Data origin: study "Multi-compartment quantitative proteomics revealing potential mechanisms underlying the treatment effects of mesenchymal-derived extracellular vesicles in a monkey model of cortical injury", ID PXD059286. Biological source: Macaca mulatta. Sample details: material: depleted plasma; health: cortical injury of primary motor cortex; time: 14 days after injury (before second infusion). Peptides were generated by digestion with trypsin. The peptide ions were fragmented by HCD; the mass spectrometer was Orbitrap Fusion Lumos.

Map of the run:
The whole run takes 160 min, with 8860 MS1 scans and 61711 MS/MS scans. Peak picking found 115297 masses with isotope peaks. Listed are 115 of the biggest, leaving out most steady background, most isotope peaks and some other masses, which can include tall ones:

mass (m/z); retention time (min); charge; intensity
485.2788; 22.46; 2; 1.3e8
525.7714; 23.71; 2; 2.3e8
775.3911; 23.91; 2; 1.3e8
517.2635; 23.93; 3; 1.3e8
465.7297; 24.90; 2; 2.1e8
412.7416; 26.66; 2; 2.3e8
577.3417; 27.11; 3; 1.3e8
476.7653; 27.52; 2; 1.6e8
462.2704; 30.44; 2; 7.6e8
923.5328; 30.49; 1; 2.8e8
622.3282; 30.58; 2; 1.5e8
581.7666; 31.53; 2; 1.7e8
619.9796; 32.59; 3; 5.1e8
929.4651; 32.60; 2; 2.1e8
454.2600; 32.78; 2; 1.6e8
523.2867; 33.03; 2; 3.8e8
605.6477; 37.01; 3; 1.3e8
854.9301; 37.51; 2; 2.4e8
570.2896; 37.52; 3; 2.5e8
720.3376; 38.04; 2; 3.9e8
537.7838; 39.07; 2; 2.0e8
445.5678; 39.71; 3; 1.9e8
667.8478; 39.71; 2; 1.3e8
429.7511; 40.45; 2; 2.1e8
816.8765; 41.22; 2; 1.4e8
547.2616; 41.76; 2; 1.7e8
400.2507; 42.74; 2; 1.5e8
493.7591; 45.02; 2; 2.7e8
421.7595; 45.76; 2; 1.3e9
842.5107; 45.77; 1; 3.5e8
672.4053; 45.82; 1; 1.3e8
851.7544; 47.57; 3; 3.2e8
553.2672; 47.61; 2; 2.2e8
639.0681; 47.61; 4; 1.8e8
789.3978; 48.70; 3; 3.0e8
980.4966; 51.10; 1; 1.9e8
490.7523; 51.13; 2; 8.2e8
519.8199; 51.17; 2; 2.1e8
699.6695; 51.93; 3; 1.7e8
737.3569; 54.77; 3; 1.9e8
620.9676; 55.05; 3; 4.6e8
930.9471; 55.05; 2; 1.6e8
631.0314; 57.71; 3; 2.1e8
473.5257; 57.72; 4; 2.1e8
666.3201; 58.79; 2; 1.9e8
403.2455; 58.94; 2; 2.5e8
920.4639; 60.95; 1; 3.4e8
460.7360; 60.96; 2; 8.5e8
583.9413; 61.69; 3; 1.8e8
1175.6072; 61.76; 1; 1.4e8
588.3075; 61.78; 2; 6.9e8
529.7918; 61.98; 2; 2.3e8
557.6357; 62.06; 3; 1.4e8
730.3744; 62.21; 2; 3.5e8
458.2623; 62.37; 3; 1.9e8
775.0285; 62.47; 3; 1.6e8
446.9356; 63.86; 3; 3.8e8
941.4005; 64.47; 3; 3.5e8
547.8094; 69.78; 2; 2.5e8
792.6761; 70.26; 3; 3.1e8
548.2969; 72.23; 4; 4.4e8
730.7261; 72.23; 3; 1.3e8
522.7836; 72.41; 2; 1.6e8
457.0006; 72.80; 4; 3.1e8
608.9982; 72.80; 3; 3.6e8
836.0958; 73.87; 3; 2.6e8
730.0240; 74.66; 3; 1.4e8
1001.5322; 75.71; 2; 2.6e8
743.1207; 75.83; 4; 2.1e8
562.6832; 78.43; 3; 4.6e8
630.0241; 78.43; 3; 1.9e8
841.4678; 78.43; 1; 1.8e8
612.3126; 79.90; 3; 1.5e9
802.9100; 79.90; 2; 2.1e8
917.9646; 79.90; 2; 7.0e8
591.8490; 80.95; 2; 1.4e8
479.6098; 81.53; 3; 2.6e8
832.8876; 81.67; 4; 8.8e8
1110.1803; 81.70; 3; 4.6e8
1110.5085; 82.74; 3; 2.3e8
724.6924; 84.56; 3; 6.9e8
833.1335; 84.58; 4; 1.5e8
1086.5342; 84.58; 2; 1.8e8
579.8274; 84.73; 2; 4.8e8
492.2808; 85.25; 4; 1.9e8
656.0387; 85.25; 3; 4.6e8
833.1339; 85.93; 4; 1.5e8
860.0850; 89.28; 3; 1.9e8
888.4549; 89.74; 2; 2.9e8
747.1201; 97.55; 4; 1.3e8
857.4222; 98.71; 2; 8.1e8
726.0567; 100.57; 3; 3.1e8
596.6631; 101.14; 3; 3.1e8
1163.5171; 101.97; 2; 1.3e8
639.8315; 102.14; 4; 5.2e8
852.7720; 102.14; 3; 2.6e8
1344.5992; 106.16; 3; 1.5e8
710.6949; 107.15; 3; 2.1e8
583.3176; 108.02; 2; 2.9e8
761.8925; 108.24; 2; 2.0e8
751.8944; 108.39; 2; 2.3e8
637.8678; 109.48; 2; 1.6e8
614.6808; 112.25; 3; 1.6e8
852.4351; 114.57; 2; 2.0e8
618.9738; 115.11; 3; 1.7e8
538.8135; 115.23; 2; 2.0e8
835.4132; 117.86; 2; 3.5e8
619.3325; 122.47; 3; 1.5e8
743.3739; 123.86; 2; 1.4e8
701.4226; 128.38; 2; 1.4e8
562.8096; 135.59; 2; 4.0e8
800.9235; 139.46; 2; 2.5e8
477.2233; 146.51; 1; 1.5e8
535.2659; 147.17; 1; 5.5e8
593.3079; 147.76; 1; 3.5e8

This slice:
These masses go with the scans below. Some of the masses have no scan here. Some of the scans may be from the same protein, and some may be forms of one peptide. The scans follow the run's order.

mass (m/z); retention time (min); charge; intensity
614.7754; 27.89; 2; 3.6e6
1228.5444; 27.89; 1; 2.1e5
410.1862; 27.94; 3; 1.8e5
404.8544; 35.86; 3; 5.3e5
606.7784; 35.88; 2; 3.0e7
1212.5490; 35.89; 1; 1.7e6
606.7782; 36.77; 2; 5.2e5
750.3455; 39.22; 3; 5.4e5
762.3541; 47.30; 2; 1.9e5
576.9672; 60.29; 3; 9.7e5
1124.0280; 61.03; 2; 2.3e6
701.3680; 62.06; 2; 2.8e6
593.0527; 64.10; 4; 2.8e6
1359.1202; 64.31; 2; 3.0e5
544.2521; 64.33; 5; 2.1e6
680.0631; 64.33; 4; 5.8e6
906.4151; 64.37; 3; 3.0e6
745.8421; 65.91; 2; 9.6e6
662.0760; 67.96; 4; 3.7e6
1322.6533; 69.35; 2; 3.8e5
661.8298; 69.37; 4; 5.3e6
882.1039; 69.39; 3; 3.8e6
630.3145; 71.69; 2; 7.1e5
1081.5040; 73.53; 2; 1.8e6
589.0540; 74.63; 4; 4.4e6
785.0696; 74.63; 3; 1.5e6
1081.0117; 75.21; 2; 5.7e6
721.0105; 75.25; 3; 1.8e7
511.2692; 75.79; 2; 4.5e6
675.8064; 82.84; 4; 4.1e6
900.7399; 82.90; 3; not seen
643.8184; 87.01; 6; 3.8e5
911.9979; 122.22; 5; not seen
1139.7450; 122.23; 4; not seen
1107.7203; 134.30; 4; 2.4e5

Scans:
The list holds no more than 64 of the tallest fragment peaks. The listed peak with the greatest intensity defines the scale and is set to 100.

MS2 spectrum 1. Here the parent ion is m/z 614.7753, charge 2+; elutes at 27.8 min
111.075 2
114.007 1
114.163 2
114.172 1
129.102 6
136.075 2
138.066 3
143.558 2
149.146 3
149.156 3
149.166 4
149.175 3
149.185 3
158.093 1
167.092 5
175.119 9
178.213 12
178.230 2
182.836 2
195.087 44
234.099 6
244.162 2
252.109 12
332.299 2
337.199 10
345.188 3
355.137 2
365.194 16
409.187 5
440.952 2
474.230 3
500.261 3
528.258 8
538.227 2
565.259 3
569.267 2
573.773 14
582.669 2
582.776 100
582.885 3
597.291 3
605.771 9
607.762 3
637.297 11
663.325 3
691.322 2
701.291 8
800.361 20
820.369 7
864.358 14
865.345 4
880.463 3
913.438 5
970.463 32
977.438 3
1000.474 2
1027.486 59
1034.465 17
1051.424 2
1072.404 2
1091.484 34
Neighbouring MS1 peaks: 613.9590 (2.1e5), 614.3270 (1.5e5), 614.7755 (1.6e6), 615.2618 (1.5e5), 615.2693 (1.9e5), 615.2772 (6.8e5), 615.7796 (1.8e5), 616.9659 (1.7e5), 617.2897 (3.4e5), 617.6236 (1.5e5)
Matched peaks: 175.119 y(1) +R, 409.187 y(3) +SM[+15.9949], 538.227 y(4) +E, 701.291 y(5) +Y, 864.358 y(6) +Y, 977.438 y(7) +L, 1034.465 y(8) +G, 1091.484 y(9) +G, 195.087 b(2) +HG, 252.109 b(3) +G, 365.194 b(4) +L, 528.258 b(5) +Y, 691.322 b(6) +Y, 820.369 b(7) +E, 158.093 y(1)-NH3, 345.188 y(3)-CH4SO, 474.230 y(4)-CH4SO, 637.297 y(5)-CH4SO, 800.361 y(6)-CH4SO, 913.438 y(7)-CH4SO, 970.463 y(8)-CH4SO, 1027.486 y(9)-CH4SO, 234.099 b(3)-H2O, 167.092 a(2), 337.199 a(4), 500.261 a(5), 663.325 a(6), 582.776 parent-CH4SO^2, 605.771 parent-H2O^2, 136.075 imm. Y
Possible identities:
* HGGLYYESM[+15.9949]R | 99%

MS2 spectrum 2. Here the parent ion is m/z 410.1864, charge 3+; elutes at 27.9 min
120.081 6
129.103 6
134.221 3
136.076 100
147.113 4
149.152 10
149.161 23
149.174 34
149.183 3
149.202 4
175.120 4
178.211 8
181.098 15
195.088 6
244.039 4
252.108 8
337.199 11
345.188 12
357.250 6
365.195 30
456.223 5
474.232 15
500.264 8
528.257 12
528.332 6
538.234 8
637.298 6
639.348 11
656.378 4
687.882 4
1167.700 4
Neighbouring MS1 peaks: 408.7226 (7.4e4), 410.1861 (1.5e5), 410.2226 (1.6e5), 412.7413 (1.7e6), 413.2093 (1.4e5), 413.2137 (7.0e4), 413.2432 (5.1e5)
Same neutral mass as scan 1, at another charge and at about the same time. The peaks in common include that scan's b(2), b(3), b(4), b(5), y(1) and y(4).
Matched peaks: 175.120 y(1) +R, 538.234 y(4) +ESM[+15.9949], 195.088 b(2) +HG, 252.108 b(3) +G, 365.195 b(4) +L, 528.257 b(5) +Y, 345.188 y(3)-CH4SO, 474.232 y(4)-CH4SO, 637.298 y(5)-CH4SO, 337.199 a(4), 500.264 a(5), 136.076 imm. Y
Possible identities:
* HGGLYYESM[+15.9949]R | 99%

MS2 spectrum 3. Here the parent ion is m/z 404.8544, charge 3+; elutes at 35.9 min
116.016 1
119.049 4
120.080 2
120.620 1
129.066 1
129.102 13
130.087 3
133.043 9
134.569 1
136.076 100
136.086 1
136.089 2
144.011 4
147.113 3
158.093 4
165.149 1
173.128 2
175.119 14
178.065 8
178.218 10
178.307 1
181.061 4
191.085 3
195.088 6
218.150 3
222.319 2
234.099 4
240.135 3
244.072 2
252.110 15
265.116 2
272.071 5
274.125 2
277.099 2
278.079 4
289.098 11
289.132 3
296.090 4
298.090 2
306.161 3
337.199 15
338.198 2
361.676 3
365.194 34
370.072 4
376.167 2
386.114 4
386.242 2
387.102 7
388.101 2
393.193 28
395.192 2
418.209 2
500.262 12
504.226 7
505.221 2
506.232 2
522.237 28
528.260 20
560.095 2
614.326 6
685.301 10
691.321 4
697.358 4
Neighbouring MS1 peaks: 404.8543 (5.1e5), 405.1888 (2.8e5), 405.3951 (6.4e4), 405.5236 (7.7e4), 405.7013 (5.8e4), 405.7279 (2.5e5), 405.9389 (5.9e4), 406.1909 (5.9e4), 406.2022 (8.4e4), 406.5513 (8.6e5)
Relative to scan 1, this peptide measures about 15.99 Da lighter. Shared peaks include that scan's b(2), b(3), b(4), b(5), b(6) and y(1). Shifted by that mass: that scan's y(3) to 393.193, y(4) to 522.237, y(5) to 685.301.
Matched peaks: 175.119 y(1) +R, 306.161 y(2) +M, 393.193 y(3) +S, 522.237 y(4) +E, 685.301 y(5) +Y, 195.088 b(2) +HG, 252.110 b(3) +G, 365.194 b(4) +L, 528.260 b(5) +Y, 691.321 b(6) +Y, 158.093 y(1)-NH3, 289.132 y(2)-NH3, 376.167 y(3)-NH3, 504.226 y(4)-H2O, 234.099 b(3)-H2O, 337.199 a(4), 500.262 a(5), 136.076 imm. Y
Possible identities:
* HGGLYYESMR | 99%

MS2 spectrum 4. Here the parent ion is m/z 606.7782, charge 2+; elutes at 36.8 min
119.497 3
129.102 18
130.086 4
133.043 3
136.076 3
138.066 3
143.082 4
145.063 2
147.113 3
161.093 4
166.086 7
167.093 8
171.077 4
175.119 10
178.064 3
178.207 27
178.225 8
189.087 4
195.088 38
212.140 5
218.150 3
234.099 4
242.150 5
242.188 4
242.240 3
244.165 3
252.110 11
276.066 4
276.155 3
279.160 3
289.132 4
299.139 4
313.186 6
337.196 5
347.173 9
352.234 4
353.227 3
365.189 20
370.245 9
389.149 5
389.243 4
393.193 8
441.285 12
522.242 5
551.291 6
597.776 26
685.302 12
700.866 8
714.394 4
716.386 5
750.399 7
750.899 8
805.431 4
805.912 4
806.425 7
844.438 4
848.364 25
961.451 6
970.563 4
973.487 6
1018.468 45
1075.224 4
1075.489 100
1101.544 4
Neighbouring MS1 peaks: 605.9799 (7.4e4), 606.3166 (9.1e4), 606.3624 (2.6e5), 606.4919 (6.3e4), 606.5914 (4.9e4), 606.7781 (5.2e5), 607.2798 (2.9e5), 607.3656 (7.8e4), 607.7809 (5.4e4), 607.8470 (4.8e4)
The same neutral mass as scan 3, in a different charge state. The peaks in common include scan 3's b(2), b(3), y(1), y(3), y(4) and y(5).
Matched peaks: 175.119 y(1) +R, 393.193 y(3) +SM, 522.242 y(4) +E, 685.302 y(5) +Y, 848.364 y(6) +Y, 961.451 y(7) +L, 1018.468 y(8) +G, 1075.489 y(9) +G, 195.088 b(2) +HG, 252.110 b(3) +G, 289.132 y(2)-NH3, 234.099 b(3)-H2O, 167.093 a(2), 597.776 parent-H2O^2, 136.076 imm. Y
Possible identities:
* HGGLYYESMR | 99%

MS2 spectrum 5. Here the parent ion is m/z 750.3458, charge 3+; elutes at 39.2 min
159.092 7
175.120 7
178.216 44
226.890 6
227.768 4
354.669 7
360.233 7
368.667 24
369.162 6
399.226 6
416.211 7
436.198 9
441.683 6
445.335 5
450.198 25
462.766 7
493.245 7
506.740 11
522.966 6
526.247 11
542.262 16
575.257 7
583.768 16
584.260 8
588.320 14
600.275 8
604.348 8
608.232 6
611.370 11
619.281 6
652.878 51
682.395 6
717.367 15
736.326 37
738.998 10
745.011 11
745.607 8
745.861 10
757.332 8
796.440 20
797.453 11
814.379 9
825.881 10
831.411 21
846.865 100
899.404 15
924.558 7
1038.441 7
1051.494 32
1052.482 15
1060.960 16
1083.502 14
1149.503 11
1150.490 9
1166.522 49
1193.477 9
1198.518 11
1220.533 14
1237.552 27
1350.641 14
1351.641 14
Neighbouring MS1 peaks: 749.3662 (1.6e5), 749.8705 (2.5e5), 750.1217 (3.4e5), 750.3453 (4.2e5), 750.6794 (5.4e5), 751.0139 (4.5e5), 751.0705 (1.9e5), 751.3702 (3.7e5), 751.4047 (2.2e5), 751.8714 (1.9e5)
Matched peaks: 360.233 y(3) +GRK, 588.320 y(5) +NN, 717.367 y(6) +E, 831.411 y(7) +N, 416.211 y(7)^2, 1051.494 y(9) +GY, 526.247 y(9)^2, 1166.522 y(10) +N[+0.9840], 583.768 y(10)^2, 1237.552 y(11) +A, 619.281 y(11)^2, 1350.641 y(12) +L, 825.881 y(14)^2 +HY, 1060.960 y(17)^2 +C[+57.0215]YF, 736.326 b(5), 368.667 b(5)^2, 899.404 b(6) +Y, 450.198 b(6)^2, 506.740 b(7)^2 +L, 1083.502 b(8) +A, 542.262 b(8)^2, 1198.518 b(9) +N[+0.9840], 814.379 y(7)-NH3, 1149.503 y(10)-NH3, 575.257 y(10)-NH3^2, 1220.533 y(11)-NH3, 441.683 b(6)-NH3^2, 608.232 int C[+57.0215]YFH, 1351.641 y(12) 13C
Possible identities:
* KC[+57.0215]YFHYLAN[+0.9840]GYNENNGRK | 98%

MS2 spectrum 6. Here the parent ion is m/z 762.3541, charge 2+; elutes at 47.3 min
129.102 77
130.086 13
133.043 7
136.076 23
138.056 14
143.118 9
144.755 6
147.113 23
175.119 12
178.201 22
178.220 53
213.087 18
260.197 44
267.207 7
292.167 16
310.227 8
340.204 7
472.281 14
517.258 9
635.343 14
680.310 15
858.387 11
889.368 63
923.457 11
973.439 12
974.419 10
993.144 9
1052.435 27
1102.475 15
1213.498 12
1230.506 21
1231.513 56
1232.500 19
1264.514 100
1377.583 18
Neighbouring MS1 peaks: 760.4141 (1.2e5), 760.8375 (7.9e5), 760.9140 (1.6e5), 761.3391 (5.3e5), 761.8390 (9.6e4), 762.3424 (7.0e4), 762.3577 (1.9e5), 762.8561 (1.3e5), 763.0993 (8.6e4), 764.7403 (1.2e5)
Matched peaks: 147.113 y(1) +K, 260.197 y(2) +I, 472.281 y(4) +PD, 635.343 y(5) +Y, 517.258 b(4), 889.368 b(7) +PC[+57.0215]D, 1052.435 b(8) +Y, 1264.514 b(10) +PD, 129.102 y(1)-H2O, 130.086 y(1)-NH3, 133.043 a(1), 213.087 int PD, 136.076 imm. Y
Possible identities:
* C[+57.0215]SLRPC[+57.0215]DYPDIK | 90%

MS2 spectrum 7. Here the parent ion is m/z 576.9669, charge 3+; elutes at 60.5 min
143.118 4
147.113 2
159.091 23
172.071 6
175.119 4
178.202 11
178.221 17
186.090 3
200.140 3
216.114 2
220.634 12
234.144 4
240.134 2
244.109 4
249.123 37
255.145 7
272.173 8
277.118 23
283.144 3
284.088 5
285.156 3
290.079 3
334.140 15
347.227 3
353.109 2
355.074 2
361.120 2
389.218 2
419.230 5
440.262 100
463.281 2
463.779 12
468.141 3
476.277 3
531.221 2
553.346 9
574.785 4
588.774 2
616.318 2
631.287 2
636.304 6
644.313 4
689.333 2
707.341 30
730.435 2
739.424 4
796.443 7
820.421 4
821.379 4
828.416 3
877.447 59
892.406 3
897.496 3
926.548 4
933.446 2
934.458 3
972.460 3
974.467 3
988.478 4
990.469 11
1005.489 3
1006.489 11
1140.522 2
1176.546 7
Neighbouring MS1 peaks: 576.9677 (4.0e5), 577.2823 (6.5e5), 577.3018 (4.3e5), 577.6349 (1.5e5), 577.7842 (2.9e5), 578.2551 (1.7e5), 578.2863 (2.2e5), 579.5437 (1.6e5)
Matched peaks: 175.119 y(1) +R, 272.173 y(2) +P, 440.262 y(4) +PA, 220.634 y(4)^2, 553.346 y(5) +I, 739.424 y(6) +W, 796.443 y(7) +G, 897.496 y(8) +T, 172.071 b(2) +GN, 285.156 b(3) +I, 644.313 b(6) +AKC[+57.0215], 933.446 b(9) +TST, 990.469 b(10) +G, 1176.546 b(11) +W, 588.774 b(11)^2, 255.145 y(2)-NH3, 972.460 b(10)-H2O, 200.140 int AK, 216.114 int GW-CO, 244.109 int GW, 159.091 imm. W
Possible identities:
* GNIAKC[+57.0215]TSTGWIPAPR | 99%
Another precursor seems to contribute: FEGIAC[+57.0215]EISK (2+, m/z 577.28): 147.113 y(1), 234.144 y(2), 277.118 b(2), 334.140 b(3), 347.227 y(3), 636.304 y(5), 707.341 y(6), 820.421 y(7), 877.447 y(8), 1006.489 y(9)

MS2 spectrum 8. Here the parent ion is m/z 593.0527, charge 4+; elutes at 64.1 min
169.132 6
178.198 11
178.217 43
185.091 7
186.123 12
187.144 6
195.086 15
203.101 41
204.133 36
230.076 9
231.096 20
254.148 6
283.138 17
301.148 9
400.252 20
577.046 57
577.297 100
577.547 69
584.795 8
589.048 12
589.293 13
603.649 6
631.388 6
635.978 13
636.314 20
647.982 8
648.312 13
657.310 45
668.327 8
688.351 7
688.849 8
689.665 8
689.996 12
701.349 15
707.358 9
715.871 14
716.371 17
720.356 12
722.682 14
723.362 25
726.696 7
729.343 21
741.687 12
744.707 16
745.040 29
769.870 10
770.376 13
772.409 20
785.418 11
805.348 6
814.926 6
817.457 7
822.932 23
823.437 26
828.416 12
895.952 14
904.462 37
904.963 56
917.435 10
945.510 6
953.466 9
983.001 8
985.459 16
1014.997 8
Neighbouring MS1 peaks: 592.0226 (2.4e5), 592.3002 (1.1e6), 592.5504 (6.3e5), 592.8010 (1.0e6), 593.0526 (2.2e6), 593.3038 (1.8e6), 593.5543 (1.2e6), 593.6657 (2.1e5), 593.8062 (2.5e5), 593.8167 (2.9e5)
Matched peaks: 204.133 y(2) +GK, 400.252 y(4) +PV, 744.707 y(19)^3, 195.086 b(2) +HG, 985.459 b(16)^2, 657.310 b(16)^3, 689.665 b(17)^3 +P, 722.682 b(18)^3 +V, 741.687 b(19)^3 +G, 186.123 y(2)-H2O, 805.348 b(13)-NH3^2, 577.046 parent-CH4SO^4, 577.297 parent-CH4SO^4 13C, 577.547 parent-CH4SO^4 13C2, 689.996 b(17)^3 13C, 745.040 y(19)^3 13C
Possible identities:
* HGGLYYESM[+15.9949]RRPYFPVPVGK | 90%

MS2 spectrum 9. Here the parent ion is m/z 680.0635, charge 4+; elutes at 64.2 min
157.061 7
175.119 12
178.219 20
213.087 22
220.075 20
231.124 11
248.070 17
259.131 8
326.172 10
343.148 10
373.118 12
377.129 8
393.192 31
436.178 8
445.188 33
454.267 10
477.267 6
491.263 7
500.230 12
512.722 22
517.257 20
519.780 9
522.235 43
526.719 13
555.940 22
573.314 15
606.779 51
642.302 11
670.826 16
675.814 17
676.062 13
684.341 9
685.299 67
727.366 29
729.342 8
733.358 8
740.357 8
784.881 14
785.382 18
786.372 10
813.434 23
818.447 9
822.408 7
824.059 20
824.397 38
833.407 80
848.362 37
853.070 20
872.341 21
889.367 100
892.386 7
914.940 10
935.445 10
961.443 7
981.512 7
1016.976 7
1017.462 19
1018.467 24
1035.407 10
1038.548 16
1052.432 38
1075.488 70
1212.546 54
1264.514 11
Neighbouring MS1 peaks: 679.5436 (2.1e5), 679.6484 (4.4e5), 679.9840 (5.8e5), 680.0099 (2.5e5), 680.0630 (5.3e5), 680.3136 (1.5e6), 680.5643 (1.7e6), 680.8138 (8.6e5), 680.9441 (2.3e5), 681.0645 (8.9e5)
Compared with scan 6, this peptide measures about 1193.53 Da heavier. Shared peaks include scan 6's b(4), b(7), b(8) and b(10).
Matched peaks: 175.119 y(1) +R, 393.192 y(3) +SM, 522.235 y(4) +E, 685.299 y(5) +Y, 848.362 y(6) +Y, 961.443 y(7) +L, 1018.467 y(8) +G, 1075.488 y(9) +G, 1212.546 y(10) +H, 606.779 y(10)^2, 670.826 y(11)^2 +K, 727.366 y(12)^2 +I, 784.881 y(13)^2 +D, 833.407 y(14)^2 +P, 555.940 y(14)^3, 914.940 y(15)^2 +Y, 786.372 y(19)^3, 824.059 y(20)^3 +L, 853.070 y(21)^3 +S, 248.070 b(2) +C[+57.0215]S, 517.257 b(4) +LR, 259.131 b(4)^2, 889.367 b(7) +PC[+57.0215]D, 445.188 b(7)^2, 1052.432 b(8) +Y, 526.719 b(8)^2, 1264.514 b(10) +PD, 935.445 b(16)^2, 1016.976 b(17)^2 +Y, 824.397 y(14)-H2O^2, 500.230 b(4)-NH3, 872.341 b(7)-NH3, 436.178 b(7)-H2O^2, 1035.407 b(8)-NH3, 220.075 a(2), 213.087 int PD, 326.172 int PDI, 373.118 int PC[+57.0215]D, 454.267 int PDIK, 785.382 y(13)^2 13C
Possible identities:
* C[+57.0215]SLRPC[+57.0215]DYPDIKHGGLYYESMR | 99%

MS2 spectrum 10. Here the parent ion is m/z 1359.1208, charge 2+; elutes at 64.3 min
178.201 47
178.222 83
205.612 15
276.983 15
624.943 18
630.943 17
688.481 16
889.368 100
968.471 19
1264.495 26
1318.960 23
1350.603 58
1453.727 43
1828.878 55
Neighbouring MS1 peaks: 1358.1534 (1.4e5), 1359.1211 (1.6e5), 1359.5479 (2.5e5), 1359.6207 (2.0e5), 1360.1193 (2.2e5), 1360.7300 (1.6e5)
Compared with scan 6, the neutral mass is about 1193.53 Da heavier. Recurring here: scan 6's b(7) and b(10). Shifted by that mass: scan 6's y(2) to 1453.727 (y(12) here), y(5) to 1828.878 (y(15) here).
Matched peaks: 1453.727 y(12), 1828.878 y(15) +YPD, 889.368 b(7), 1264.495 b(10) +YPD, 1350.603 parent-NH3^2
Possible identities:
* C[+57.0215]SLRPC[+57.0215]DYPDIKHGGLYYESMR | 60%
* anything else | 40%

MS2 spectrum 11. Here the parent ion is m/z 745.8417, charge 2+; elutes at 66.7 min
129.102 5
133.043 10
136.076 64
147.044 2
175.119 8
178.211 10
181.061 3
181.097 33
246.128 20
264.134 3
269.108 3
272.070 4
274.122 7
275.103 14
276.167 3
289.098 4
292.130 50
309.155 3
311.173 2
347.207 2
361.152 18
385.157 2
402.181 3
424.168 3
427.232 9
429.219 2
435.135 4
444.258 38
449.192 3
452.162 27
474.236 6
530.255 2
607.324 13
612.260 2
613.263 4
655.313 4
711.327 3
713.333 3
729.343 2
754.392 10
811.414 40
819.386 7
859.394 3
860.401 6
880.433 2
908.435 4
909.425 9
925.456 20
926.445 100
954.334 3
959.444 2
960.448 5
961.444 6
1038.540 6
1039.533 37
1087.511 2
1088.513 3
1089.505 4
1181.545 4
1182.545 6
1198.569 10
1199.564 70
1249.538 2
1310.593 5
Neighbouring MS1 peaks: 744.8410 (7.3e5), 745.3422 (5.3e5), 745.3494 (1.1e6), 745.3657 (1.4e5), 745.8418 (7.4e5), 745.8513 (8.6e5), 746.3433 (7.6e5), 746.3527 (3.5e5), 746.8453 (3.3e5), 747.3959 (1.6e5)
Matched peaks: 175.119 y(1) +R, 276.167 y(2) +T, 347.207 y(3) +A, 444.258 y(4) +P, 607.324 y(5) +Y, 754.392 y(6) +F, 811.414 y(7) +G, 926.445 y(8) +N[+0.9840], 1039.533 y(9) +I, 1199.564 y(10) +C[+57.0215], 292.130 b(2) +YQ, 452.162 b(3) +C[+57.0215], 427.232 y(4)-NH3, 908.435 y(8)-H2O, 909.425 y(8)-NH3, 1181.545 y(10)-H2O, 1182.545 y(10)-NH3, 1310.593 y(11)-NH3, 655.313 y(11)-H2O^2, 274.122 b(2)-H2O, 275.103 b(2)-NH3, 435.135 b(3)-NH3, 264.134 a(2), 424.168 a(3), 289.098 int QC[+57.0215], 402.181 int QC[+57.0215]I, 133.043 imm. C(cam), 136.076 imm. Y
Possible identities:
* YQC[+57.0215]IN[+0.9840]GFYPATR | 99%

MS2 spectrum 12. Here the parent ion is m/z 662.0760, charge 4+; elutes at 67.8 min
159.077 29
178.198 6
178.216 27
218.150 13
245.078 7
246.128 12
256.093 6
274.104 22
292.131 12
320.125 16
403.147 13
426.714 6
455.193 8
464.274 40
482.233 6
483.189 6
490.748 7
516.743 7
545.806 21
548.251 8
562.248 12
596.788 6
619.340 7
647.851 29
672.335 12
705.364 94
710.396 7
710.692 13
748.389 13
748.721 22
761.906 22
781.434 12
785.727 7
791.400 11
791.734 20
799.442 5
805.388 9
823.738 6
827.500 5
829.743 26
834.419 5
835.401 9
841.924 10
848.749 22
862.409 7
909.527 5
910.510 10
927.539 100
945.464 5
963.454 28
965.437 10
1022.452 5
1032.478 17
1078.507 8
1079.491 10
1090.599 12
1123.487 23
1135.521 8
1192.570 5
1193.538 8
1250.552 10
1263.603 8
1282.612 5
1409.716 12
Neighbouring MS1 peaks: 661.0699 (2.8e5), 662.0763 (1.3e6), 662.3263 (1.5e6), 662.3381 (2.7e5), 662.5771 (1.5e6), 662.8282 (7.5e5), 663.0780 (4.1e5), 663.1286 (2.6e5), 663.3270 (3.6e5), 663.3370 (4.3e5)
Matched peaks: 218.150 y(2) +AK, 927.539 y(9), 464.274 y(9)^2, 1090.599 y(10) +Y, 545.806 y(10)^2, 619.340 y(11)^2 +F, 647.851 y(12)^2 +G, 1409.716 y(13) +N[+0.9840], 705.364 y(13)^2, 761.906 y(14)^2 +I, 841.924 y(15)^2 +C[+57.0215], 710.692 y(18)^3 +RYQ, 748.389 y(19)^3 +I, 791.400 y(20)^3 +E, 829.743 y(21)^3 +D, 848.749 y(22)^3 +G, 159.077 b(2) +TG, 274.104 b(3) +D, 403.147 b(4) +E, 672.335 b(6) +IR, 835.401 b(7) +Y, 963.454 b(8) +Q, 482.233 b(8)^2, 1123.487 b(9) +C[+57.0215], 562.248 b(9)^2, 909.527 y(9)-H2O, 910.510 y(9)-NH3, 256.093 b(3)-H2O, 245.078 int DE, 292.131 int YQ, 320.125 int N[+0.9840]GF, 483.189 int N[+0.9840]GFY, 748.721 y(19)^3 13C, 791.734 y(20)^3 13C
Possible identities:
* TGDEIRYQC[+57.0215]IN[+0.9840]GFYPATRGNIAK | 99%

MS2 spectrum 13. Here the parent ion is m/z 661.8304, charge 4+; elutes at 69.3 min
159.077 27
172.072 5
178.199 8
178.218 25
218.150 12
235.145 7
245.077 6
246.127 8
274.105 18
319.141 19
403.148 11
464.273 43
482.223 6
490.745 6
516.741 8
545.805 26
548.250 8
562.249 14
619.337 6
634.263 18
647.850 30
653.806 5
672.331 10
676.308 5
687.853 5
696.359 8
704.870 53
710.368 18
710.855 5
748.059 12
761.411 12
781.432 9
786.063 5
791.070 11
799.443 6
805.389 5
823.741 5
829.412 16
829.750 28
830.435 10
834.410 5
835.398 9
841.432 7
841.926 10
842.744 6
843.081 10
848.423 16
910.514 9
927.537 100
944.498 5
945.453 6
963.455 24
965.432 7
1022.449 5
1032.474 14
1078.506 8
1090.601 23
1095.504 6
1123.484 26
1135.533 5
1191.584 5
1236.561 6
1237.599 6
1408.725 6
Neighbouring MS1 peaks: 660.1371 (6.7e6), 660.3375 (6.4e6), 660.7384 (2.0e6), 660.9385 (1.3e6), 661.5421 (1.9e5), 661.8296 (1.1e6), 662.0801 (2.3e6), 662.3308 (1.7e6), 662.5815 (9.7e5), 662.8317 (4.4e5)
Compared with scan 12, the neutral mass is about 0.98 Da lighter. Recurring here: that scan's b(9)^2, y(2), y(9), y(9)^2, y(10), y(10)^2, y(11)^2 and y(12)^2. Shifted by that mass, divided by the ion's charge: scan 12's y(13) to 1408.725, y(13)^2 to 704.870, y(14)^2 to 761.411, y(15)^2 to 841.432, y(18)^3 to 710.368.
Matched peaks: 218.150 y(2) +AK, 927.537 y(9), 464.273 y(9)^2, 1090.601 y(10) +Y, 545.805 y(10)^2, 619.337 y(11)^2 +F, 647.850 y(12)^2 +G, 1408.725 y(13) +N, 704.870 y(13)^2, 761.411 y(14)^2 +I, 841.432 y(15)^2 +C[+57.0215], 710.368 y(18)^3 +RYQ, 748.059 y(19)^3 +I, 791.070 y(20)^3 +E, 829.412 y(21)^3 +D, 848.423 y(22)^3 +G, 159.077 b(2) +TG, 274.105 b(3) +D, 403.148 b(4) +E, 672.331 b(6) +IR, 835.398 b(7) +Y, 963.455 b(8) +Q, 482.223 b(8)^2, 1123.484 b(9) +C[+57.0215], 562.249 b(9)^2, 1236.561 b(10) +I, 910.514 y(9)-NH3, 696.359 y(13)-NH3^2, 945.453 b(8)-H2O, 172.072 int NG, 245.077 int DE, 319.141 int NGF, 829.750 y(21)^3 13C
Possible identities:
* TGDEIRYQC[+57.0215]INGFYPATRGNIAK | 99%

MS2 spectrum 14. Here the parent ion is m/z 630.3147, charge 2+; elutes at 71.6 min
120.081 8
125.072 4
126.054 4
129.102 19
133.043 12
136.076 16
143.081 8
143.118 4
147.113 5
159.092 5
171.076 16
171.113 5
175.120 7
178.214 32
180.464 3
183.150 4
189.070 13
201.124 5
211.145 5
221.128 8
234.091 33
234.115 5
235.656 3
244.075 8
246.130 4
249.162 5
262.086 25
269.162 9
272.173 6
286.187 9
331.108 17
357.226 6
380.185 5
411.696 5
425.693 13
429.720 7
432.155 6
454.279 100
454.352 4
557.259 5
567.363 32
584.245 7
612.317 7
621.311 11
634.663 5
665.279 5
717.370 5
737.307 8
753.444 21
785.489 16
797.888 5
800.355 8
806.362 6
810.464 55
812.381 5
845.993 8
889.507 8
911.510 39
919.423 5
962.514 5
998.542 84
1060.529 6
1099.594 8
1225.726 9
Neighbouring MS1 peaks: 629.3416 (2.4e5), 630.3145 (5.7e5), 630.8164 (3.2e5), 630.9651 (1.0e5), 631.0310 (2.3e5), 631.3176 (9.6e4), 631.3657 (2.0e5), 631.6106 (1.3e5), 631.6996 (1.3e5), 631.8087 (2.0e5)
Matched peaks: 286.187 y(2) +PR[+14.0157], 357.226 y(3) +A, 454.279 y(4) +P, 567.363 y(5) +I, 753.444 y(6) +W, 810.464 y(7) +G, 911.510 y(8) +T, 998.542 y(9) +S, 1099.594 y(10) +T, 262.086 b(2) +C[+57.0215]T, 269.162 y(2)-NH3, 244.075 b(2)-H2O, 331.108 b(3)-H2O, 432.155 b(4)-H2O, 133.043 a(1), 234.091 a(2), 621.311 parent-H2O^2, 183.150 int IP-CO, 211.145 int IP, 159.092 imm. W
Possible identities:
* C[+57.0215]TSTGWIPAPR[+14.0157] | 65%
* anything else | 35%

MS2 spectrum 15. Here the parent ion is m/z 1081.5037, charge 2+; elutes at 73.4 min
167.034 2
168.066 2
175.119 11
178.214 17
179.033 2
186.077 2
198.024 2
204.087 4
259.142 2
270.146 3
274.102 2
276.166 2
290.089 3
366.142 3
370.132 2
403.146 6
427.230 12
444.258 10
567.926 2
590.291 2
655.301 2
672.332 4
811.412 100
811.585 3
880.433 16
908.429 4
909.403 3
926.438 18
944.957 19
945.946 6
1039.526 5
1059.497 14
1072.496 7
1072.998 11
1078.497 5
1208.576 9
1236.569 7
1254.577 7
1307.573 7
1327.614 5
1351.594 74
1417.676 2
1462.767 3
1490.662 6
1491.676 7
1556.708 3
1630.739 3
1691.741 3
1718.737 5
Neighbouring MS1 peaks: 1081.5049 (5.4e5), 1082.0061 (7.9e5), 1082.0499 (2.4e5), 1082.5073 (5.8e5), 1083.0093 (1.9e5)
Against scan 12, this peptide measures about 483.28 Da lighter. Shared peaks include that scan's b(3), b(4) and b(6). Moved by the same mass: scan 12's y(9) to 444.258 (y(4) here), y(13) to 926.438 (y(8) here).
Matched peaks: 175.119 y(1) +R, 276.166 y(2) +T, 444.258 y(4) +PA, 811.412 y(7) +GFY, 926.438 y(8) +N[+0.9840], 1039.526 y(9) +I, 1327.614 y(11) +QC[+57.0215], 1490.662 y(12) +Y, 880.433 y(14)^2 +IR, 944.957 y(15)^2 +E, 274.102 b(3) +TGD, 403.146 b(4) +E, 672.332 b(6) +IR, 1236.569 b(10), 1351.594 b(11) +N[+0.9840], 1718.737 b(14) +GFY, 259.142 y(2)-NH3, 427.230 y(4)-NH3, 590.291 y(5)-NH3, 908.429 y(8)-H2O, 909.403 y(8)-NH3, 655.301 b(6)-NH3, 1208.576 a(10), 1072.496 parent-H2O^2, 1072.998 parent-NH3^2, 270.146 int PAT, 1491.676 y(12) 13C
Possible identities:
* TGDEIRYQC[+57.0215]IN[+0.9840]GFYPATR | 99%

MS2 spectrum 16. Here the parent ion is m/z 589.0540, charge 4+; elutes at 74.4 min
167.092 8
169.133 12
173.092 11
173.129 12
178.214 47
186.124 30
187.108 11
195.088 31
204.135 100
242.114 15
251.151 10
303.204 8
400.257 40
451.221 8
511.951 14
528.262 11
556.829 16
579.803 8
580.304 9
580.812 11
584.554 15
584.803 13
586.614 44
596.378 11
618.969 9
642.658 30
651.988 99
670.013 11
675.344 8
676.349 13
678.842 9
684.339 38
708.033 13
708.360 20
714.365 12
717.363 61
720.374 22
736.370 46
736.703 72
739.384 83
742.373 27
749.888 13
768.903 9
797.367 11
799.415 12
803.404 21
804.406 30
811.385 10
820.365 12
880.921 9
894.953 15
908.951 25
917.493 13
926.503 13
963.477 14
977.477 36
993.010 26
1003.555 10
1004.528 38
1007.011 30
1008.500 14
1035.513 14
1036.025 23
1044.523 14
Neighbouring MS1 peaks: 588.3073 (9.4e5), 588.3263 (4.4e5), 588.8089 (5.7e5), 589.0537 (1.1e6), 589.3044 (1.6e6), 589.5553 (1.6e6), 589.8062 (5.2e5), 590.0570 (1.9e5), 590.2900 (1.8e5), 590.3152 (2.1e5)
Relative to scan 8, the neutral mass is about 15.99 Da lighter. The peaks in common include scan 8's b(2), y(2) and y(4). Shifted by that mass, divided by the ion's charge: that scan's b(16)^2 to 977.477, b(16)^3 to 651.988, b(17)^3 to 684.339, b(18)^3 to 717.363, b(19)^3 to 736.370.
Matched peaks: 204.135 y(2) +GK, 303.204 y(3) +V, 400.257 y(4) +P, 596.378 y(6) +PV, 1003.555 y(9) +PYF, 511.951 y(13)^3, 720.374 y(18)^3, 739.384 y(19)^3 +G, 195.088 b(2) +HG, 528.262 b(5) +GLY, 820.365 b(7) +YE, 586.614 b(14)^3, 618.969 b(15)^3 +P, 977.477 b(16)^2 +V, 651.988 b(16)^3, 684.339 b(17)^3 +P, 717.363 b(18)^3 +V, 736.370 b(19)^3 +G, 186.124 y(2)-H2O, 187.108 y(2)-NH3, 797.367 b(13)-NH3^2, 167.092 a(2), 584.554 parent-H2O^4, 584.803 parent-NH3^4, 736.703 b(19)^3 13C
Possible identities:
* HGGLYYESMRRPYFPVPVGK | 99%

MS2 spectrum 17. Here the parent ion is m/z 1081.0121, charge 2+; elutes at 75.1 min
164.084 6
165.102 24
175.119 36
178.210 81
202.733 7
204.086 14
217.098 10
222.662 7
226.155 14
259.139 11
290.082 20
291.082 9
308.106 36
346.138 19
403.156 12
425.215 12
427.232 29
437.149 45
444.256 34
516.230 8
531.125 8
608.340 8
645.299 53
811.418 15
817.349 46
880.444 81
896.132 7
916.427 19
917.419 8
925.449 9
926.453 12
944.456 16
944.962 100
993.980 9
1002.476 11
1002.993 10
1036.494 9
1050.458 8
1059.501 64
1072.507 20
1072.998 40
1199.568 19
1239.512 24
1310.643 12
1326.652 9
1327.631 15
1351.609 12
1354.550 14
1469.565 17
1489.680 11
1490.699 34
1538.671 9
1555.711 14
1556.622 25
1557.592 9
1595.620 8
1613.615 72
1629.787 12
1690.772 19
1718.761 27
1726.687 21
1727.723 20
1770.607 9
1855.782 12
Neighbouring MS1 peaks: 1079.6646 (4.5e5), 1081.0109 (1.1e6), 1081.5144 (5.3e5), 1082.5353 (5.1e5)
Compared with scan 15, this peptide measures about 0.98 Da lighter. The peaks in common include that scan's y(1), y(4) and y(7). Moved by the same mass, divided by the ion's charge: scan 15's y(8) to 925.449, y(11) to 1326.652, y(12) to 1489.680, y(15)^2 to 944.456.
Matched peaks: 175.119 y(1) +R, 444.256 y(4) +PAT, 811.418 y(7) +GFY, 925.449 y(8) +N, 1326.652 y(11) +QC[+57.0215]I, 1489.680 y(12) +Y, 944.456 y(15)^2 +EIR, 516.230 b(5), 259.139 y(2)-NH3, 427.232 y(4)-NH3, 1072.507 parent-NH3^2
Possible identities:
* TGDEIRYQC[+57.0215]INGFYPATR | 90%
Another precursor seems to contribute: FC[+57.0215]EIGSDDC[+57.0215]YVGDGYSYR (2+, m/z 1081.93): 308.106 b(2), 425.215 y(3), 437.149 b(3), 645.299 y(5), 817.349 y(7), 1239.512 y(10), 1469.565 y(12), 1613.615 y(14)

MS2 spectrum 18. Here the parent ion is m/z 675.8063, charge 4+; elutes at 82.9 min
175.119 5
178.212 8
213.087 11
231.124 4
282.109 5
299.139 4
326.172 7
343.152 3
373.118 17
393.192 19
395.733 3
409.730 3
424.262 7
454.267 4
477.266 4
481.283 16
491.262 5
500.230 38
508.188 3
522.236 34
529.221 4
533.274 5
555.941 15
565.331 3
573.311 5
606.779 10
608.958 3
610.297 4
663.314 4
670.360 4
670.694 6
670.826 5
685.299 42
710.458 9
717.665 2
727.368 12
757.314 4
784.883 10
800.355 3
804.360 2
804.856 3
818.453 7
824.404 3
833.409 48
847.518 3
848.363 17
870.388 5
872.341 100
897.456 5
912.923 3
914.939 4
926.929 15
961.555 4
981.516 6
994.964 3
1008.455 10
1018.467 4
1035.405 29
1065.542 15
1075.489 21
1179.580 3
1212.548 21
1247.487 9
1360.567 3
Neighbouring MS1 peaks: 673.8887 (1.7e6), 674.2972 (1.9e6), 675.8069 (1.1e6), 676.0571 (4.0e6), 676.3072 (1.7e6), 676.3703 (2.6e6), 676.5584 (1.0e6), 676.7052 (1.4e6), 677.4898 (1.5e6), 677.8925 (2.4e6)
Against scan 9, this peptide measures about 17.03 Da lighter. Shared peaks include that scan's y(10), y(10)^2, y(11)^2, y(12)^2, y(13)^2, y(14)^2, y(14)^3 and y(15)^2. Shifted by that mass, divided by the ion's charge: that scan's b(4) to 500.230, b(7) to 872.341, b(8) to 1035.405, b(10) to 1247.487, b(16)^2 to 926.929.
Matched peaks: 175.119 y(1) +R, 393.192 y(3) +SM, 522.236 y(4) +E, 685.299 y(5) +Y, 343.152 y(5)^2, 848.363 y(6) +Y, 1018.467 y(8) +GL, 1075.489 y(9) +G, 1212.548 y(10) +H, 606.779 y(10)^2, 670.826 y(11)^2 +K, 727.368 y(12)^2 +I, 784.883 y(13)^2 +D, 833.409 y(14)^2 +P, 555.941 y(14)^3, 914.939 y(15)^2 +Y, 610.297 y(15)^3, 500.230 b(4), 757.314 b(6) +PC[+57.0215], 872.341 b(7) +D, 1035.405 b(8) +Y, 1247.487 b(10) +PD, 1360.567 b(11) +I, 870.388 b(15)^2, 926.929 b(16)^2 +L, 1008.455 b(17)^2 +Y, 824.404 y(14)-H2O^2, 804.360 b(13)-H2O^2, 804.856 b(13)-NH3^2, 213.087 int PD, 326.172 int PDI, 373.118 int PC[+57.0215]D, 454.267 int PDIK, 529.221 int RPC[+57.0215]D
Possible identities:
* C[+39.9949]SLRPC[+57.0215]DYPDIKHGGLYYESMR | 70%
* anything else | 30%

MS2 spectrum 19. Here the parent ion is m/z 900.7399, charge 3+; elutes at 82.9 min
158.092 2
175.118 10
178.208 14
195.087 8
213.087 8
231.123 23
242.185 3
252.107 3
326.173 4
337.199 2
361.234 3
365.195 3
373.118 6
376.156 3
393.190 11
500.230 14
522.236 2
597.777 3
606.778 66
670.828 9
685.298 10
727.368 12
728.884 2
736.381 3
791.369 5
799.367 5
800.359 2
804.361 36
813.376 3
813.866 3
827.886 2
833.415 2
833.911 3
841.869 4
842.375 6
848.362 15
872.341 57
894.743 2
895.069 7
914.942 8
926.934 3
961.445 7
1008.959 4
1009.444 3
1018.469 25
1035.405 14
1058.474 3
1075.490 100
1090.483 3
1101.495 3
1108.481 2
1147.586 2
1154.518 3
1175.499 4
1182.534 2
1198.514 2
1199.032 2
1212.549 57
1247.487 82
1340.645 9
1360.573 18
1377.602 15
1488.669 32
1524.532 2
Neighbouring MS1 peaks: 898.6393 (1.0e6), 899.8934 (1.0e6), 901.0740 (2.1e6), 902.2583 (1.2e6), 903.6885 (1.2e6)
Relative to scan 9, the neutral mass is about 17.03 Da lighter. Recurring here: that scan's y(8), y(9), y(10), y(10)^2, y(11)^2, y(12)^2, y(14)^2 and y(15)^2. Shifted by that mass, divided by the ion's charge: that scan's b(4) to 500.230, b(7) to 872.341, b(8) to 1035.405, b(10) to 1247.487, b(16)^2 to 926.934.
Matched peaks: 175.118 y(1) +R, 393.190 y(3) +SM, 522.236 y(4) +E, 685.298 y(5) +Y, 848.362 y(6) +Y, 961.445 y(7) +L, 1018.469 y(8) +G, 1075.490 y(9) +G, 1212.549 y(10) +H, 606.778 y(10)^2, 1340.645 y(11) +K, 670.828 y(11)^2, 727.368 y(12)^2 +I, 833.415 y(14)^2 +PD, 914.942 y(15)^2 +Y, 500.230 b(4), 872.341 b(7) +PC[+57.0215]D, 1035.405 b(8) +Y, 1247.487 b(10) +PD, 1360.573 b(11) +I, 1488.669 b(12) +K, 841.869 b(14)^2 +HG, 926.934 b(16)^2 +GL, 1154.518 b(19)^2 +YYE, 158.092 y(1)-NH3, 1058.474 y(9)-NH3, 597.777 y(10)-H2O^2, 804.361 b(13)-H2O^2, 894.743 parent-H2O^3, 895.069 parent-NH3^3, 195.087 int HG, 213.087 int PD, 242.185 int IK, 326.173 int PDI, 365.195 int HGGL, 373.118 int PC[+57.0215]D, 833.911 y(14)^2 13C, 842.375 b(14)^2 13C
Possible identities:
* C[+39.9949]SLRPC[+57.0215]DYPDIKHGGLYYESMR | 70%
* anything else | 30%

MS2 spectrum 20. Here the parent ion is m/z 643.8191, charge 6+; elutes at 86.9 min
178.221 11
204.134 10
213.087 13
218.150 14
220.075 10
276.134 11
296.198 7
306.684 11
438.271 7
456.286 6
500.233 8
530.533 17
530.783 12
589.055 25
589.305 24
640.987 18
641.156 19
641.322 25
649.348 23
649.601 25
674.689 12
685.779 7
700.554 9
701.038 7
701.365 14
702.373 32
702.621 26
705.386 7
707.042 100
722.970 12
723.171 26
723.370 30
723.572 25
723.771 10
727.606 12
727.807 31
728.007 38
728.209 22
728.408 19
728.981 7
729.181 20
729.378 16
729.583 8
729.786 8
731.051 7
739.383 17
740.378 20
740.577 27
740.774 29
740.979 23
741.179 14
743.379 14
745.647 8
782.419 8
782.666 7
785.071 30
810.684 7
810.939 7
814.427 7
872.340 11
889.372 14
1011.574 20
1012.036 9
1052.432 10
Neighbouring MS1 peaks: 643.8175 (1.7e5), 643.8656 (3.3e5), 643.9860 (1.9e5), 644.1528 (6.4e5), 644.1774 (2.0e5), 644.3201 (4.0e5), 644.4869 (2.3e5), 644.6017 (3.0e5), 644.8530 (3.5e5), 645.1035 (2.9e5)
Matched peaks: 204.134 y(2) +GK, 701.365 y(17)^3, 739.383 y(19)^3 +GG, 785.071 y(20)^3 +H, 889.372 b(7), 1052.432 b(8) +Y, 500.233 b(4)-NH3, 872.340 b(7)-NH3, 220.075 a(2), 640.987 parent-NH3^6, 641.156 parent-NH3^6 13C, 641.322 parent-NH3^6 13C2
Possible identities:
* C[+57.0215]SLRPC[+57.0215]DYPDIKHGGLYYESMRRPYFPVPVGK | 60%
* anything else | 40%

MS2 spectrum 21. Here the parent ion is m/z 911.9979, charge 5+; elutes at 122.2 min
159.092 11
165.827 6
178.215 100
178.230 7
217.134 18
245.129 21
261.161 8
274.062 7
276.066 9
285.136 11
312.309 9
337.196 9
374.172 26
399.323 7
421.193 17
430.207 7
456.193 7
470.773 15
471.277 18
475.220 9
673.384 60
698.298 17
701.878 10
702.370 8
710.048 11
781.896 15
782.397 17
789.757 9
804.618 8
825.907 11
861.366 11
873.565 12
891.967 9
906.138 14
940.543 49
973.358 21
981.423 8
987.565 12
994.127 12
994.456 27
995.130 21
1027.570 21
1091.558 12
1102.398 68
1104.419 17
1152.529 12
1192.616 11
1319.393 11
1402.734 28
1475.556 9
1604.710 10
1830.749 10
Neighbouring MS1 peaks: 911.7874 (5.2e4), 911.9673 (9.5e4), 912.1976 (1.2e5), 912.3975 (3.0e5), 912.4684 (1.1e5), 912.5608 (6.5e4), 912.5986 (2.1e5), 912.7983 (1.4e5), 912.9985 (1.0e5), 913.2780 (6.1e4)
Matched peaks: 673.384 y(5), 337.196 y(5)^2, 940.543 y(8) +PAV, 470.773 y(8)^2, 1027.570 y(9) +S, 994.127 y(25)^3, 285.136 b(2) +HF, 698.298 b(5) +SYY, 973.358 b(7) +C[+57.0215]D, 1102.398 b(8) +E, 1475.556 b(11) +PFE, 374.172 int EPF, 475.220 int PFET, 159.092 imm. W, 471.277 y(8)^2 13C, 994.456 y(25)^3 13C
Possible identities:
* HFSYYC[+57.0215]DEPFETPSGSYWDYIHC[+57.0215]TQDGWSPAVPC[+57.0215]LRK | 90%

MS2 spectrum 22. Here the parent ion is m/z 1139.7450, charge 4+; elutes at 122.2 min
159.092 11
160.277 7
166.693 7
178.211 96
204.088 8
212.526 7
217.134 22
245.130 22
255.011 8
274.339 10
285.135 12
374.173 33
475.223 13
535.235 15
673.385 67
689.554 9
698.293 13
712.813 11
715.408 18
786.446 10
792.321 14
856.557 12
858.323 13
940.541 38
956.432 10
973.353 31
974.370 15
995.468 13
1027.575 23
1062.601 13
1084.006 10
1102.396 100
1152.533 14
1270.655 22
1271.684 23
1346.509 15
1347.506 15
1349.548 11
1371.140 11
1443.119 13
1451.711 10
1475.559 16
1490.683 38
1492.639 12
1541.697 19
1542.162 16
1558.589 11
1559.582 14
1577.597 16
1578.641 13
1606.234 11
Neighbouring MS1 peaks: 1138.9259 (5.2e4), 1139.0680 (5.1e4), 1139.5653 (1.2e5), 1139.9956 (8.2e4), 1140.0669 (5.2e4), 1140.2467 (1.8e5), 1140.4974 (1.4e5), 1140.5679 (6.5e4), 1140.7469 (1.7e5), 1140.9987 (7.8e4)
Same neutral mass as scan 21, at another charge and at about the same time. Shared peaks include that scan's b(2), b(5), b(7), b(8), b(11), y(5), y(8) and y(9).
Matched peaks: 673.385 y(5), 940.541 y(8) +PAV, 1027.575 y(9) +S, 1490.683 y(25)^2, 285.135 b(2) +HF, 535.235 b(4) +SY, 698.293 b(5) +Y, 858.323 b(6) +C[+57.0215], 973.353 b(7) +D, 1102.396 b(8) +E, 1346.509 b(10) +PF, 1475.559 b(11) +E, 1558.589 b(12)-H2O, 217.134 int PF-CO, 245.130 int PF, 374.173 int EPF, 475.223 int PFET, 159.092 imm. W, 1347.506 b(10) 13C, 1559.582 b(12)-H2O 13C
Possible identities:
* HFSYYC[+57.0215]DEPFETPSGSYWDYIHC[+57.0215]TQDGWSPAVPC[+57.0215]LRK | 90%

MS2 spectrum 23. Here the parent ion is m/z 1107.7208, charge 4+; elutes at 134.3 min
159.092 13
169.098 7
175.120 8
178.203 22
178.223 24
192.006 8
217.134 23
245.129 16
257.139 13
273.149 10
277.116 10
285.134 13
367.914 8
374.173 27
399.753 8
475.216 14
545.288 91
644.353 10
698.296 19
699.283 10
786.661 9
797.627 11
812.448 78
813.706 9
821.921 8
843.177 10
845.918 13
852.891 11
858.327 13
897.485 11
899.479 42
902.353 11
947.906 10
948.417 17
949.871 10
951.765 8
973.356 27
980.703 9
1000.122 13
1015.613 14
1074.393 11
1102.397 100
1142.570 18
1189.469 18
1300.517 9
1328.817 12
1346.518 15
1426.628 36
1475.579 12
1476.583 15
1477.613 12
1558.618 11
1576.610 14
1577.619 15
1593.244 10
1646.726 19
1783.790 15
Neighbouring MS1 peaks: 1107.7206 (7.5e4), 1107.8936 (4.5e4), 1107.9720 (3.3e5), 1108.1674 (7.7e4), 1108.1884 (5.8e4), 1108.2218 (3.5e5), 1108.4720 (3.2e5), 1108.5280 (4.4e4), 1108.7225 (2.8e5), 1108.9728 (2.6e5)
Against scan 22, the neutral mass is about 128.10 Da lighter. The peaks in common include that scan's b(2), b(5), b(6), b(7), b(8) and b(10). Shifted by that mass, divided by the ion's charge: scan 22's y(5) to 545.288 (y(4) here), y(8) to 812.448 (y(7) here), y(9) to 899.479 (y(8) here), y(25)^2 to 1426.628 (y(24)^2 here).
Matched peaks: 175.120 y(1) +R, 545.288 y(4) +PC[+57.0215]L, 273.149 y(4)^2, 644.353 y(5) +V, 812.448 y(7) +PA, 899.479 y(8) +S, 1142.570 y(10) +GW, 1783.790 y(15), 1426.628 y(24)^2, 285.134 b(2) +HF, 698.296 b(5) +SYY, 858.327 b(6) +C[+57.0215], 973.356 b(7) +D, 1102.397 b(8) +E, 1346.518 b(10) +PF, 1576.610 b(12) +ET, 1577.619 b(25)-NH3^2, 257.139 a(2), 169.098 int PA, 217.134 int PF-CO, 245.129 int PF, 374.173 int EPF, 475.216 int PFET, 159.092 imm. W
Possible identities:
* HFSYYC[+57.0215]DEPFETPSGSYWDYIHC[+57.0215]TQDGWSPAVPC[+57.0215]LR | 90%

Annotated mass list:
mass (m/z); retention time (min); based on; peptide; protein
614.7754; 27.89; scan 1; HGGLYYESM[+15.9949]R; CFH
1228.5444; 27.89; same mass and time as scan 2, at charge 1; HGGLYYESM[+15.9949]R; CFH
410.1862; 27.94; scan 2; HGGLYYESM[+15.9949]R; CFH
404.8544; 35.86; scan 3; HGGLYYESMR; CFH
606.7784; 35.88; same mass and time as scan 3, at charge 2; HGGLYYESMR; CFH
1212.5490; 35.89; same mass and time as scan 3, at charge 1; HGGLYYESMR; CFH
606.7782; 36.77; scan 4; HGGLYYESMR; CFH
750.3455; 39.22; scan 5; KC[+57.0215]YFHYLAN[+0.9840]GYNENNGRK; CFH
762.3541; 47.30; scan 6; C[+57.0215]SLRPC[+57.0215]DYPDIK; CFH
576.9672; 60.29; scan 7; GNIAKC[+57.0215]TSTGWIPAPR; CFH
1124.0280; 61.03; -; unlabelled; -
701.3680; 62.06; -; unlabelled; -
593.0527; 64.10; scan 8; HGGLYYESM[+15.9949]RRPYFPVPVGK; CFH
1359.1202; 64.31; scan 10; C[+57.0215]SLRPC[+57.0215]DYPDIKHGGLYYESMR (uncertain); CFH, if the peptide is right
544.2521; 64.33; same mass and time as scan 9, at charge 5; C[+57.0215]SLRPC[+57.0215]DYPDIKHGGLYYESMR; CFH
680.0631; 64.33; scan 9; C[+57.0215]SLRPC[+57.0215]DYPDIKHGGLYYESMR; CFH
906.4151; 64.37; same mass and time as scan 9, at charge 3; C[+57.0215]SLRPC[+57.0215]DYPDIKHGGLYYESMR; CFH
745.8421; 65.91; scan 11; YQC[+57.0215]IN[+0.9840]GFYPATR; CFH
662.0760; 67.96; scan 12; TGDEIRYQC[+57.0215]IN[+0.9840]GFYPATRGNIAK; CFH
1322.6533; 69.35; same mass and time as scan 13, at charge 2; TGDEIRYQC[+57.0215]INGFYPATRGNIAK; CFH
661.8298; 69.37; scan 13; TGDEIRYQC[+57.0215]INGFYPATRGNIAK; CFH
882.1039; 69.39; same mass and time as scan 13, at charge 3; TGDEIRYQC[+57.0215]INGFYPATRGNIAK; CFH
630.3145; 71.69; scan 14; C[+57.0215]TSTGWIPAPR[+14.0157] (uncertain); CFH, if the peptide is right
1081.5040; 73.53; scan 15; TGDEIRYQC[+57.0215]IN[+0.9840]GFYPATR; CFH
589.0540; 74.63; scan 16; HGGLYYESMRRPYFPVPVGK; CFH
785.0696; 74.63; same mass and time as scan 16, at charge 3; HGGLYYESMRRPYFPVPVGK; CFH
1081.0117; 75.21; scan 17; TGDEIRYQC[+57.0215]INGFYPATR; CFH
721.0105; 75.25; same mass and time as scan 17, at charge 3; TGDEIRYQC[+57.0215]INGFYPATR; CFH
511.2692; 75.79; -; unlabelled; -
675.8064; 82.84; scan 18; C[+39.9949]SLRPC[+57.0215]DYPDIKHGGLYYESMR (uncertain); CFH, if the peptide is right
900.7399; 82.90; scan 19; C[+39.9949]SLRPC[+57.0215]DYPDIKHGGLYYESMR (uncertain); CFH, if the peptide is right
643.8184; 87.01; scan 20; C[+57.0215]SLRPC[+57.0215]DYPDIKHGGLYYESMRRPYFPVPVGK (uncertain); CFH, if the peptide is right
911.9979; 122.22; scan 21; HFSYYC[+57.0215]DEPFETPSGSYWDYIHC[+57.0215]TQDGWSPAVPC[+57.0215]LRK; CFH
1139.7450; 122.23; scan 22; HFSYYC[+57.0215]DEPFETPSGSYWDYIHC[+57.0215]TQDGWSPAVPC[+57.0215]LRK; CFH
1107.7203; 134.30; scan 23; HFSYYC[+57.0215]DEPFETPSGSYWDYIHC[+57.0215]TQDGWSPAVPC[+57.0215]LR; CFH

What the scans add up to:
- Scans 1, 2, 3, 4, 5, 6, 7, 8, 9, 11, 12, 13, 15, 16, 17, 21, 22 and 23: 11 peptides of Complement factor H (CFH, H9H3P6). These scans cover residues 286-405 of its 1235 residues. Scans 10, 14, 18, 19 and 20 may belong here too.